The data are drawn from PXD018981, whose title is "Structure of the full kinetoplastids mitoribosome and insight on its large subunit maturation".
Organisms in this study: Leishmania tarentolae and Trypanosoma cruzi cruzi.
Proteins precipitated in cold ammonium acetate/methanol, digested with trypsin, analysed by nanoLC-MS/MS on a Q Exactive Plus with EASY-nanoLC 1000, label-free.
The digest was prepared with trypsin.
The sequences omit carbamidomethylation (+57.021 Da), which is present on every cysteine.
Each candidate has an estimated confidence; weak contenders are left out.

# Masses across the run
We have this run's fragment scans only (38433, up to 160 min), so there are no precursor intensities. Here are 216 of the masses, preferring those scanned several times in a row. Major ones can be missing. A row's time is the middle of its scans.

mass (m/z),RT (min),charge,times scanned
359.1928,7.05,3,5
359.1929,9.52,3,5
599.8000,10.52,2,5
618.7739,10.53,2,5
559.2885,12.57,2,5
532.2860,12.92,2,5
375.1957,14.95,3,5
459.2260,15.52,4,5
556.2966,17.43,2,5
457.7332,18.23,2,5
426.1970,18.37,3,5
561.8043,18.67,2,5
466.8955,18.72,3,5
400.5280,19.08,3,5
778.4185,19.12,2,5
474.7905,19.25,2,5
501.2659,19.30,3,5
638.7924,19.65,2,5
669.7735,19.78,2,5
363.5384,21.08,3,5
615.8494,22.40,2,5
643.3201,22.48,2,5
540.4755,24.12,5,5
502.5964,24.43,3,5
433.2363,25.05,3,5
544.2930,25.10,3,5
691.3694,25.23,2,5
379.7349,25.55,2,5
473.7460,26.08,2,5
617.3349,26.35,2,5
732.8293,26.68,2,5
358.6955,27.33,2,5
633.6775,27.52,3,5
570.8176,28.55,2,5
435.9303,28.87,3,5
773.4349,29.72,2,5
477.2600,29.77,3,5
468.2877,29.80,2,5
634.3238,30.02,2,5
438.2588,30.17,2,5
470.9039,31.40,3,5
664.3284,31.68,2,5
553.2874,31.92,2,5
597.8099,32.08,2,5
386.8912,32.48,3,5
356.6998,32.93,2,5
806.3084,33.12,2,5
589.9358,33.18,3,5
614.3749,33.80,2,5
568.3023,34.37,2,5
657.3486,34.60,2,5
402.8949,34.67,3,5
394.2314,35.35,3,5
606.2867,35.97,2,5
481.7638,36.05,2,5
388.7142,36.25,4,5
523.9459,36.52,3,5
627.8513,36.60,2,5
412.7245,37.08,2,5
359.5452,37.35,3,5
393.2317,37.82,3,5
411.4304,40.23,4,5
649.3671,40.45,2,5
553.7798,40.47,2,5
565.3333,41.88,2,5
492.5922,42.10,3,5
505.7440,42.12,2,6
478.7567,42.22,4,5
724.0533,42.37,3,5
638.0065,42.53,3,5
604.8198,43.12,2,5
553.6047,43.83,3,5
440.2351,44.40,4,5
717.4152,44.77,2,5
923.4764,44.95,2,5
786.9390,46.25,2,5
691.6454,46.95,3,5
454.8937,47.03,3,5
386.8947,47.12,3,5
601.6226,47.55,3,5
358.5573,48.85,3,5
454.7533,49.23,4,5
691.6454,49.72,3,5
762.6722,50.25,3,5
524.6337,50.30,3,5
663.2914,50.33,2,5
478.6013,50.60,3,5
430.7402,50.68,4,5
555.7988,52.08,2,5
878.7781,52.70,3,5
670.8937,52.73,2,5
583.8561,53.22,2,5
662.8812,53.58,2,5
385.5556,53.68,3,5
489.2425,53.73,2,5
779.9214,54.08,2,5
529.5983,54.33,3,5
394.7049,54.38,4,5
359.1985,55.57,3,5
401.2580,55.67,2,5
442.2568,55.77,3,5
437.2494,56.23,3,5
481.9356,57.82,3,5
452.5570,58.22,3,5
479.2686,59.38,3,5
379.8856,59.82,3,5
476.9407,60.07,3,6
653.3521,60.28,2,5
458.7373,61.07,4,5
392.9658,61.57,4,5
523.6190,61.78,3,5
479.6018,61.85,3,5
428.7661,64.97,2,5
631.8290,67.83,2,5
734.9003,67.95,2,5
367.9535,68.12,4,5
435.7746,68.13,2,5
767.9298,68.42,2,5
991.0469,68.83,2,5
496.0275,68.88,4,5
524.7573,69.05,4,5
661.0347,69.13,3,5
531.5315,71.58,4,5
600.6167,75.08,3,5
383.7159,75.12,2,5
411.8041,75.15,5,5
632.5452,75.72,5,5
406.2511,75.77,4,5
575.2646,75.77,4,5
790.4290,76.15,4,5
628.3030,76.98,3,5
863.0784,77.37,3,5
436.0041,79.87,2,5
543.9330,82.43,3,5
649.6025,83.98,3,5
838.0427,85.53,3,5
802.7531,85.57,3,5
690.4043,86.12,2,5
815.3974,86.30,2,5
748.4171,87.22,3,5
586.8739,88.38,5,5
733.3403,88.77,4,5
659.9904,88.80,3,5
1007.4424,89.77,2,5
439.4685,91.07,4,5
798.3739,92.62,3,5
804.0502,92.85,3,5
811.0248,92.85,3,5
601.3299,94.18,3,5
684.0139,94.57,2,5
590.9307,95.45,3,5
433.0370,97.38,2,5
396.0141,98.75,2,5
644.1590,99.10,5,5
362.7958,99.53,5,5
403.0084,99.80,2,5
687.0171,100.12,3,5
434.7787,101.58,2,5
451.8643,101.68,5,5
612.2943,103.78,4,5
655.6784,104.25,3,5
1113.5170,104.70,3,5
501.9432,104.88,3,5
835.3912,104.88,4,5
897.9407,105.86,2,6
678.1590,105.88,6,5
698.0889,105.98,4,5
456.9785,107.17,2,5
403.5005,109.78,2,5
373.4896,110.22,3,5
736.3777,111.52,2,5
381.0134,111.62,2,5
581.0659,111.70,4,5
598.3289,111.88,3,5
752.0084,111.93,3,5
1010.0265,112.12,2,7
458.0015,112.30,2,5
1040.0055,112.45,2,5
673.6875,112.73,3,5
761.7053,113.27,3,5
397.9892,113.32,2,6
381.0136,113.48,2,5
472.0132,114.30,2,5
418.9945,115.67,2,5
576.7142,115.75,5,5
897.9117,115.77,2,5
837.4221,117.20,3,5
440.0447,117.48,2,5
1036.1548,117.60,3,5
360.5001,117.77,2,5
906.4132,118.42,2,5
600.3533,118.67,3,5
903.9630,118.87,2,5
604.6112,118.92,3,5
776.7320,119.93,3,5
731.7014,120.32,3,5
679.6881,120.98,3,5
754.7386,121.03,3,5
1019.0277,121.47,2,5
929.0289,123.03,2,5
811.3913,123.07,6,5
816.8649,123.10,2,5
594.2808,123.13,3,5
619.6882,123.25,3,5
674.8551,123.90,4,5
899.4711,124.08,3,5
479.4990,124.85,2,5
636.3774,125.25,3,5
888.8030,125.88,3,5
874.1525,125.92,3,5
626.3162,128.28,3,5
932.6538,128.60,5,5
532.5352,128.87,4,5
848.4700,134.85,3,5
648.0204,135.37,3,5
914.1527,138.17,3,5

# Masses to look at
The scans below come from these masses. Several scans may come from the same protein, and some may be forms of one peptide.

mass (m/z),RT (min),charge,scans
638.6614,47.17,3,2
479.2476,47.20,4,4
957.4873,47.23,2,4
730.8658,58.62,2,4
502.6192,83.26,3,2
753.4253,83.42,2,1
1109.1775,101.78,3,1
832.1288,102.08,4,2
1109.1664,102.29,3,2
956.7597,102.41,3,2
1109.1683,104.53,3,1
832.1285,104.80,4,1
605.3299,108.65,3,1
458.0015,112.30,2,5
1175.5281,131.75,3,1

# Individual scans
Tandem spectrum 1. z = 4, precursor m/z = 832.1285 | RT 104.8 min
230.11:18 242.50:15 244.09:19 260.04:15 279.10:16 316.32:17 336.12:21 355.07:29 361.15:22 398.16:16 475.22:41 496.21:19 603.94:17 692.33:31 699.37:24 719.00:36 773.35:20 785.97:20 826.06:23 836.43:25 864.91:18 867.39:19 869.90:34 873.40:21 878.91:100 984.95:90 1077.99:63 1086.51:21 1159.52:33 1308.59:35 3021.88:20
Assignments:
496.21: y5
692.33: y7
699.37: b6
836.43: b7
878.91: b16 2+
984.95: b18 2+
1077.99: b19 2+
719.00: b19 3+
1159.52: b20 2+
773.35: b20 3+
869.90: b16-H2O 2+
1308.59: b24-H2O 2+
230.11: int. TGA
244.09: int. N(deam)GA
279.10: int. YN(deam)
336.12: int. YN(deam)G
475.22: int. PVYN(deam)
Putative peptide: DSVRQLHEKSTDDTGSPDWYTGASPVYN(deam)GAA - 85%

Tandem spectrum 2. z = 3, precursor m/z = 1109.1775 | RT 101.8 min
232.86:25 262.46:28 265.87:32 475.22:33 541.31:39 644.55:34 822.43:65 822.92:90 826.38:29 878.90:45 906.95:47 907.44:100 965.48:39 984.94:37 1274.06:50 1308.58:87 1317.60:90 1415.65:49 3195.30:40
Assignments:
965.48: b8
878.90: b16 2+
984.94: b18 2+
1274.06: b23 2+
1317.60: b24 2+
1415.65: b26 2+
826.38: b15-H2O 2+
1308.58: b24-H2O 2+
Putative peptide: DSVRQLHEKSTDDTGSPDWYTGASPVYNGAA via the M+1 peak - 55%

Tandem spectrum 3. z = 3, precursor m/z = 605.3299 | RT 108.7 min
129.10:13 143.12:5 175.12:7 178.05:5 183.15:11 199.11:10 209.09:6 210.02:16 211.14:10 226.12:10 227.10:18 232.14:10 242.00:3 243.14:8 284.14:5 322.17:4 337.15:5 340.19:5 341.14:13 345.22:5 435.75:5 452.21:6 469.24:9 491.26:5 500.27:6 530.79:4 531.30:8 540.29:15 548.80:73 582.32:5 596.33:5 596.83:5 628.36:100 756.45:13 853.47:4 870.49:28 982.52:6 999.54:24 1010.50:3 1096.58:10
Assignments:
175.12: y1
531.30: y4
628.36: y5
999.54: b10
500.27: b10 2+
982.52: b10-NH3
491.26: b10-H2O 2+
Putative peptide: KLSDISLGQGQGPRAER via the M+2 peak - 30%

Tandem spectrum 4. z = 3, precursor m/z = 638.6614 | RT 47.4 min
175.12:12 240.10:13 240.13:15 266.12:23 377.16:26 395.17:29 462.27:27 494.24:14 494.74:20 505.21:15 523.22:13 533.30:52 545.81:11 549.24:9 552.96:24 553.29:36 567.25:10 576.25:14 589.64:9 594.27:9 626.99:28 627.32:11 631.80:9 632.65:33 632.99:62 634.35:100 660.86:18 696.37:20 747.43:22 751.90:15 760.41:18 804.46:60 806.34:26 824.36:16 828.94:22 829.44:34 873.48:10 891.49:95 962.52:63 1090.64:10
Assignments:
175.12: y1
462.27: y4
533.30: y5
634.35: y6
747.43: y7
804.46: y8
891.49: y9
962.52: y10
1090.64: y11
545.81: y11 2+
660.86: y13 2+
696.37: y14 2+
760.41: y15 2+
828.94: y16 2+
552.96: y16 3+
395.17: b3
523.22: b4
594.27: b5
824.36: b7
873.48: y9-H2O
751.90: y15-NH3 2+
240.10: b2-H2O
377.16: b3-H2O
505.21: b4-H2O
576.25: b5-H2O
806.34: b7-H2O
631.80: b12-H2O 2+
632.65: precursor-H2O 3+
632.99: precursor-NH3 3+
266.12: int. QH
829.44: y16 2+ iso1
Putative peptide: EQHQATEKASGLTATVSR - 99%

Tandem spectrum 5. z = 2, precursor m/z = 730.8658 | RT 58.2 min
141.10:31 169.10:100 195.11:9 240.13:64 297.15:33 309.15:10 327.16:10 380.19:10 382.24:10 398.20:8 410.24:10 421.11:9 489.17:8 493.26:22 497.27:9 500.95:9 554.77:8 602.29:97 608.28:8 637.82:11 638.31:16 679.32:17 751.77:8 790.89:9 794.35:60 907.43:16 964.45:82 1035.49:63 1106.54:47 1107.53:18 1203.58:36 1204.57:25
Assignments:
493.26: y5
679.32: y7
794.35: y8
907.43: y9
964.45: y10
1035.49: y11
1106.54: y12
1203.58: y13
602.29: y13 2+
637.82: y14 2+
497.27: b6
169.10: b2-H2O
240.13: b3-H2O
297.15: int. PAAG
327.16: int. SAPA
410.24: int. PAAGI
Putative peptide: VSAPAAGIDADSTASK - 99%

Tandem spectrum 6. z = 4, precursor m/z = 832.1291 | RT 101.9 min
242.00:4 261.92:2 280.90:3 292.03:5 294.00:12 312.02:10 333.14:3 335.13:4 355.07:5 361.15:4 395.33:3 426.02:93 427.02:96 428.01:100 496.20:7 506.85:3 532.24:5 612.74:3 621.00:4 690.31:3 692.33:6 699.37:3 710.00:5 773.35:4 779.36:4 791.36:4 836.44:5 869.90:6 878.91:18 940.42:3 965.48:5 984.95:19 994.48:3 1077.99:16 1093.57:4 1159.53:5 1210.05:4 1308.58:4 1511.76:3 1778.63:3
Same precursor as scan 1, but 3 min earlier. Shared peaks include scan 1's b7, b16 2+, b18 2+, b19 2+, b20 2+, b20 3+, y5 and y7.
Assignments:
333.14: y4
496.20: y5
692.33: y7
779.36: y8
699.37: b6
836.44: b7
965.48: b8
1093.57: b9
878.91: b16 2+
984.95: b18 2+
1077.99: b19 2+
1159.53: b20 2+
773.35: b20 3+
1210.05: b21 2+
869.90: b16-H2O 2+
1308.58: b24-H2O 2+
532.24: int. PVYN(deam)G
Putative peptide: DSVRQLHEKSTDDTGSPDWYTGASPVYN(deam)GAA - 85%

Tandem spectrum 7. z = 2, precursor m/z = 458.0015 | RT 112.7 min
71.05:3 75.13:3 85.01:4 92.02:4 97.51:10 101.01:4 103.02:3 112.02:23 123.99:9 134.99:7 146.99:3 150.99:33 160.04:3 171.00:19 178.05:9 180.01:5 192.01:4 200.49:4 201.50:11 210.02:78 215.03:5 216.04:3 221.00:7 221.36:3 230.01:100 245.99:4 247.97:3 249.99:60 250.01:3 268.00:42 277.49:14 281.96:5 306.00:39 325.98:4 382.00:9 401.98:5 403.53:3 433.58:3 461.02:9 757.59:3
Assignments: none made
Putative peptide: not identified

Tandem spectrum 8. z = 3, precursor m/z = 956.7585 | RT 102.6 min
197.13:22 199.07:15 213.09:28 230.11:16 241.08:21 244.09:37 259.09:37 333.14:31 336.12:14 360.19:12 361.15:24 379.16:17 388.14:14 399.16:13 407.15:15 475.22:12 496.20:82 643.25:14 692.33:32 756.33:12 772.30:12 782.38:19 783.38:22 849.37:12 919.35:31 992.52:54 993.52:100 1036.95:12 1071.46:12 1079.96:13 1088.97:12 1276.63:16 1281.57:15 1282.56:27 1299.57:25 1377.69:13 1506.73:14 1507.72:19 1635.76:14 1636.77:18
Compared with scan 1, this peptide measures about 457.23 Da lighter. Shared peaks include scan 1's y5 and y7. Moved by the same mass, divided by the ion's charge: that scan's b18 2+ to 756.33 (b14 2+ here), b19 2+ to 849.37 (b15 2+ here).
Assignments:
333.14: y4
496.20: y5
692.33: y7
1299.57: b12
756.33: b14 2+
849.37: b15 2+
1088.97: b20 2+
1281.57: b12-H2O
1282.56: b12-NH3
1036.95: b19-NH3 2+
1079.96: b20-H2O 2+
230.11: int. TGA
244.09: int. N(deam)GA
336.12: int. YN(deam)G
360.19: int. PVY
399.16: int. PDW
407.15: int. YN(deam)GA
475.22: int. PVYN(deam)
Putative peptide: QLHEKSTDDTGSPDWYTGASPVYN(deam)GAA - 55%

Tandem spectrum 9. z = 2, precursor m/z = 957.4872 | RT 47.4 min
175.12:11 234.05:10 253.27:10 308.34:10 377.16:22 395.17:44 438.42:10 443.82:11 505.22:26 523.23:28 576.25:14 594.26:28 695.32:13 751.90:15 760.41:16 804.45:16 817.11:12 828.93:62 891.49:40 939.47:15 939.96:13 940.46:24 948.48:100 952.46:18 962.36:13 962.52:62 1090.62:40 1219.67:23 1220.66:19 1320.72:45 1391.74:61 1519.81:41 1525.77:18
The same neutral mass as scan 4, in a different charge state and at about the same time. Shared peaks include scan 4's b5, y1, y8, y9, y10, y11, y15 2+ and y16 2+.
Assignments:
175.12: y1
804.45: y8
891.49: y9
962.52: y10
1090.62: y11
1219.67: y12
1320.72: y13
1391.74: y14
1519.81: y15
760.41: y15 2+
828.93: y16 2+
395.17: b3
523.23: b4
594.26: b5
695.32: b6
952.46: b8
751.90: y15-NH3 2+
377.16: b3-H2O
505.22: b4-H2O
576.25: b5-H2O
948.48: precursor-H2O 2+
Putative peptide: EQHQATEKASGLTATVSR - 99%

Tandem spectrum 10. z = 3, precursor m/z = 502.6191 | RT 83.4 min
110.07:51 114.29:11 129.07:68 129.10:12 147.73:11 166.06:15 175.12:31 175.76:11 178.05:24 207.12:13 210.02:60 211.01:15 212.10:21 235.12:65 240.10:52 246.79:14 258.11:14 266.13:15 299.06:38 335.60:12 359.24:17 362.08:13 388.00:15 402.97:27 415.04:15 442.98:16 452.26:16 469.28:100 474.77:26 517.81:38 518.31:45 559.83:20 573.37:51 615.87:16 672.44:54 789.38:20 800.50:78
Assignments:
175.12: y1
359.24: y3
573.37: y5
672.44: y6
800.50: y7
469.28: y8 2+
517.81: y9 2+
258.11: b2
615.87: y11-H2O 2+
240.10: b2-H2O
207.12: int. PH-CO
235.12: int. PH
266.13: int. HQ
110.07: immonium H
518.31: y9 2+ iso1
Putative peptide: EQLTPHQVTLLAR - 99%

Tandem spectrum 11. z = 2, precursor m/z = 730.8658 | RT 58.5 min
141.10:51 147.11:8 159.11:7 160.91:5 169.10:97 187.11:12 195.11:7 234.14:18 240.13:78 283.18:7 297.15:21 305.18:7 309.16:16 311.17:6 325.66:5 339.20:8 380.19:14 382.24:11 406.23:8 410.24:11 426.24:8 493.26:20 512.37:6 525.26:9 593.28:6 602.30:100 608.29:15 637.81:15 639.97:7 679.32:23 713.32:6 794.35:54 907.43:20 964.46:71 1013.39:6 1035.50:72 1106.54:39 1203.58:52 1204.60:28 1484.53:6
The same precursor as scan 5 and at about the same time. Shared peaks include scan 5's y8, y9, y10, y11, y12, y13, y13 2+ and y14 2+.
Assignments:
147.11: y1
234.14: y2
305.18: y3
406.23: y4
493.26: y5
608.29: y6
679.32: y7
794.35: y8
907.43: y9
964.46: y10
1035.50: y11
1106.54: y12
1203.58: y13
602.30: y13 2+
637.81: y14 2+
187.11: b2
426.24: b5
593.28: y13-H2O 2+
169.10: b2-H2O
240.13: b3-H2O
159.11: a2
297.15: int. PAAG
311.17: int. APAA
525.26: int. PAAGID
Putative peptide: VSAPAAGIDADSTASK - 99%

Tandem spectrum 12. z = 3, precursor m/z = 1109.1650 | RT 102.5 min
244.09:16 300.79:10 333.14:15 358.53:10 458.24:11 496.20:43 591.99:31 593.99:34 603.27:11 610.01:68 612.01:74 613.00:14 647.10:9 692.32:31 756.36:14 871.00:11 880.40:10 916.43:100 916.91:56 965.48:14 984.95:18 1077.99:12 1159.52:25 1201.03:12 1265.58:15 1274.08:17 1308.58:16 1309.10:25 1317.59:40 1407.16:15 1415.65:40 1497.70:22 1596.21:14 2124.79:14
The same neutral mass as scan 1, in a different charge state, but 2 min earlier. The peaks in common include that scan's b18 2+, b19 2+, b20 2+, y5 and y7.
Assignments:
333.14: y4
496.20: y5
692.32: y7
458.24: b4
965.48: b8
756.36: b13 2+
984.95: b18 2+
1077.99: b19 2+
1159.52: b20 2+
1274.08: b23 2+
1317.59: b24 2+
1415.65: b26 2+
1201.03: b21-H2O 2+
1308.58: b24-H2O 2+
244.09: int. N(deam)GA
603.27: int. PVYN(deam)GA
Putative peptide: DSVRQLHEKSTDDTGSPDWYTGASPVYN(deam)GAA - 80%

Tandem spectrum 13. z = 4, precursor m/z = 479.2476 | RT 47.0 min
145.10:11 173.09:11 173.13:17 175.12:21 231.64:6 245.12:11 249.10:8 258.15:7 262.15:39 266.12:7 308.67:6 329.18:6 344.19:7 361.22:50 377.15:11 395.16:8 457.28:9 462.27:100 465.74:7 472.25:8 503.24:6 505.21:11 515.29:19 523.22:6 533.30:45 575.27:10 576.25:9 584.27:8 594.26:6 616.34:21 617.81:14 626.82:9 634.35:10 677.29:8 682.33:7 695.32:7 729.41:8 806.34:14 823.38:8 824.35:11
The same neutral mass as scan 4, in a different charge state and at about the same time. The peaks in common include scan 4's b3, b4, b5, b7, y1, y4, y5 and y6.
Assignments:
175.12: y1
262.15: y2
361.22: y3
462.27: y4
231.64: y4 2+
533.30: y5
634.35: y6
395.16: b3
523.22: b4
594.26: b5
824.35: b7
584.27: b11 2+
245.12: y2-NH3
344.19: y3-NH3
515.29: y5-H2O
258.15: y5-H2O 2+
616.34: y6-H2O
308.67: y6-H2O 2+
377.15: b3-H2O
505.21: b4-H2O
576.25: b5-H2O
677.29: b6-H2O
806.34: b7-H2O
503.24: b9-H2O 2+
575.27: b11-H2O 2+
682.33: b13-H2O 2+
145.10: int. AT-CO
173.09: int. AT
266.12: int. QH
329.18: int. EKA
Putative peptide: EQHQATEKASGLTATVSR - 99%

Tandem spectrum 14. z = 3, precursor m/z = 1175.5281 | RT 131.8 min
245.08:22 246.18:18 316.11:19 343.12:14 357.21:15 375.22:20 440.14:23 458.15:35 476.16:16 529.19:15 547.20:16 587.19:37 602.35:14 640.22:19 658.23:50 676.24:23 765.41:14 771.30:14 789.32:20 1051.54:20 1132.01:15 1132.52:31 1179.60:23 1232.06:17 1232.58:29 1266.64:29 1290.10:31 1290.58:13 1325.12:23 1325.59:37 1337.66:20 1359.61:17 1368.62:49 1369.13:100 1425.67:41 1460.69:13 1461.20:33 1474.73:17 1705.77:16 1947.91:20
Assignments:
246.18: y2
375.22: y3
602.35: y5
765.41: y6
1051.54: y9
1179.60: y11
1266.64: y12
1337.66: y13
1474.73: y14
1132.01: y21 2+
1232.06: y23 2+
1325.12: y25 2+
1368.62: y26 2+
1460.69: y28 2+
476.16: b5
676.24: b7
789.32: b8
357.21: y3-H2O
1359.61: y26-H2O 2+
343.12: b4-H2O
458.15: b5-H2O
587.19: b6-H2O
658.23: b7-H2O
771.30: b8-H2O
245.08: int. DE
316.11: int. DEA
1132.52: y21 2+ iso1
1369.13: y26 2+ iso1
1461.20: y28 2+ iso1
Putative peptide: ESGSDEALSADSLANMLEDDHASGAGTQYQVEVK - 90%

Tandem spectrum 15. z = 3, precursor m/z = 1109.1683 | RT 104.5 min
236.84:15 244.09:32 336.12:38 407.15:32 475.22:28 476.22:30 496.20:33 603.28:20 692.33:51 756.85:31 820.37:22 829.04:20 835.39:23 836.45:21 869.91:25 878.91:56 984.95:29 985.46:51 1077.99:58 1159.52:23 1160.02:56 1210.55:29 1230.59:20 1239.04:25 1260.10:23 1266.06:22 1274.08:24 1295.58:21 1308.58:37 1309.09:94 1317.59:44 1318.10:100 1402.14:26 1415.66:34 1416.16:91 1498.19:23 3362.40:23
Assignments:
496.20: y5
692.33: y7
835.39: b15 2+
878.91: b16 2+
984.95: b18 2+
1077.99: b19 2+
1159.52: b20 2+
1274.08: b23 2+
1317.59: b24 2+
1415.66: b26 2+
869.91: b16-H2O 2+
1308.58: b24-H2O 2+
1309.09: b24-NH3 2+
244.09: int. N(deam)GA
336.12: int. YN(deam)G
407.15: int. YN(deam)GA
475.22: int. PVYN(deam)
985.46: b18 2+ iso1
1160.02: b20 2+ iso1
1416.16: b26 2+ iso1
Putative peptide: DSVRQLHEKSTDDTGSPDWYTGASPVYN(deam)GAA - 40%

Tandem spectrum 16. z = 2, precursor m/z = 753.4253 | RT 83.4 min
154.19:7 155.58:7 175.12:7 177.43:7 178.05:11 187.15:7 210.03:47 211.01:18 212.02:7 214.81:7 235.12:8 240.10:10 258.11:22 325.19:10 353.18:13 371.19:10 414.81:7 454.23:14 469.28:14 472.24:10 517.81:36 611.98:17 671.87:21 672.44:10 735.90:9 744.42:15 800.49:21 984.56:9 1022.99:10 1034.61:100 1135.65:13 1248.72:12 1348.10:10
Same neutral mass as scan 10, at another charge and at about the same time. Shared peaks include that scan's b2, y1, y6, y7, y8 2+ and y9 2+.
Assignments:
175.12: y1
672.44: y6
800.49: y7
469.28: y8 2+
1034.61: y9
517.81: y9 2+
1135.65: y10
1248.72: y11
258.11: b2
371.19: b3
472.24: b4
240.10: b2-H2O
353.18: b3-H2O
454.23: b4-H2O
744.42: precursor-H2O 2+
235.12: int. PH
Putative peptide: EQLTPHQVTLLAR - 99%

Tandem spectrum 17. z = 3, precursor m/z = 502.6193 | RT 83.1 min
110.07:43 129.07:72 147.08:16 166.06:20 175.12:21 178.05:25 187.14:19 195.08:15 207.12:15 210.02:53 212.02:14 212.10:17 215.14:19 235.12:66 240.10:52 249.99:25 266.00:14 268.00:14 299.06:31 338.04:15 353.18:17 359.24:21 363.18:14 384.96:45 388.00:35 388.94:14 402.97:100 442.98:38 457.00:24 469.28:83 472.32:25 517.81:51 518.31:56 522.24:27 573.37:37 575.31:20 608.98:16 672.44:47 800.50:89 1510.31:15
Same neutral mass as scan 16, in a different charge state and at about the same time. Shared peaks include scan 16's y1, y6, y7, y8 2+ and y9 2+.
Assignments:
175.12: y1
359.24: y3
472.32: y4
573.37: y5
672.44: y6
800.50: y7
469.28: y8 2+
517.81: y9 2+
240.10: b2-H2O
353.18: b3-H2O
363.18: int. PHQ
110.07: immonium H
518.31: y9 2+ iso1
Putative peptide: EQLTPHQVTLLAR - 99%

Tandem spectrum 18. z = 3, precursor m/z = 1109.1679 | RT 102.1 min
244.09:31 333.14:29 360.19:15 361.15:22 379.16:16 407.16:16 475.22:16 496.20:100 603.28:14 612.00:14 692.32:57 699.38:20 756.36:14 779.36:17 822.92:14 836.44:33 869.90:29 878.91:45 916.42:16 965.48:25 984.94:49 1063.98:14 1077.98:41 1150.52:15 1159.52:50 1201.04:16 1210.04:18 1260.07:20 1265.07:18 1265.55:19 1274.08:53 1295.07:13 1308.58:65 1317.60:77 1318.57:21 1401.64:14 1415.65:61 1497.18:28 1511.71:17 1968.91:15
Same neutral mass as scan 1, at another charge, but 3 min earlier. Recurring here: that scan's b6, b7, b16 2+, b18 2+, b19 2+, b20 2+, y5 and y7.
Assignments:
333.14: y4
496.20: y5
692.32: y7
779.36: y8
699.38: b6
836.44: b7
965.48: b8
1511.71: b13
756.36: b13 2+
878.91: b16 2+
1968.91: b18
984.94: b18 2+
1077.98: b19 2+
1159.52: b20 2+
1210.04: b21 2+
1274.08: b23 2+
1317.60: b24 2+
1415.65: b26 2+
1497.18: b27 2+
869.90: b16-H2O 2+
1150.52: b20-H2O 2+
1201.04: b21-H2O 2+
1265.07: b23-H2O 2+
1265.55: b23-NH3 2+
1308.58: b24-H2O 2+
244.09: int. N(deam)GA
360.19: int. PVY
407.16: int. YN(deam)GA
475.22: int. PVYN(deam)
603.28: int. PVYN(deam)GA
Putative peptide: DSVRQLHEKSTDDTGSPDWYTGASPVYN(deam)GAA - 80%

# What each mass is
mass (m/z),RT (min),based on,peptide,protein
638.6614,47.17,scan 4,EQHQATEKASGLTATVSR,Uncharacterized protein (A0A2V2W7J2)
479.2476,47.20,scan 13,EQHQATEKASGLTATVSR,Uncharacterized protein (A0A2V2W7J2)
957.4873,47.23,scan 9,EQHQATEKASGLTATVSR,Uncharacterized protein (A0A2V2W7J2)
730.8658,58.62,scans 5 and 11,VSAPAAGIDADSTASK,Uncharacterized protein (A0A2V2W7J2)
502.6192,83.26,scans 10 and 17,EQLTPHQVTLLAR,Uncharacterized protein (A0A2V2W7J2)
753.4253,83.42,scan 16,EQLTPHQVTLLAR,Uncharacterized protein (A0A2V2W7J2)
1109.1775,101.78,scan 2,DSVRQLHEKSTDDTGSPDWYTGASPVYNGAA via the M+1 peak (uncertain),"Uncharacterized protein (A0A2V2W7J2), if the peptide is right"
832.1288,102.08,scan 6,DSVRQLHEKSTDDTGSPDWYTGASPVYN(deam)GAA,Uncharacterized protein (A0A2V2W7J2)
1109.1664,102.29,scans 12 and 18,DSVRQLHEKSTDDTGSPDWYTGASPVYN(deam)GAA (uncertain),"Uncharacterized protein (A0A2V2W7J2), if the peptide is right"
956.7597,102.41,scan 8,QLHEKSTDDTGSPDWYTGASPVYN(deam)GAA (uncertain),"Uncharacterized protein (A0A2V2W7J2), if the peptide is right"
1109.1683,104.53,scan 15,DSVRQLHEKSTDDTGSPDWYTGASPVYN(deam)GAA (only a guess),"Uncharacterized protein (A0A2V2W7J2), if the peptide is right"
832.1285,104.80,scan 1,DSVRQLHEKSTDDTGSPDWYTGASPVYN(deam)GAA,Uncharacterized protein (A0A2V2W7J2)
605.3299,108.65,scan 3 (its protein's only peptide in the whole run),KLSDISLGQGQGPRAER via the M+2 peak (only a guess),"Putative dynein heavy chain (A0A2V2XJ65), if the peptide is right (rests on one peptide)"
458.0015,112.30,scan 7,no label,-
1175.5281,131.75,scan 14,ESGSDEALSADSLANMLEDDHASGAGTQYQVEVK,Uncharacterized protein (A0A2V2W7J2)

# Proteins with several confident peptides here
- Scans 1, 4, 5, 6, 9, 10, 11, 13, 14, 16 and 17: 5 peptides of Uncharacterized protein (C3747_146g95, A0A2V2W7J2, Trypanosoma cruzi). These scans cover residues 193-273 and 278-308 of its 308 residues. Scans 2, 8, 12, 15 and 18 may belong here too.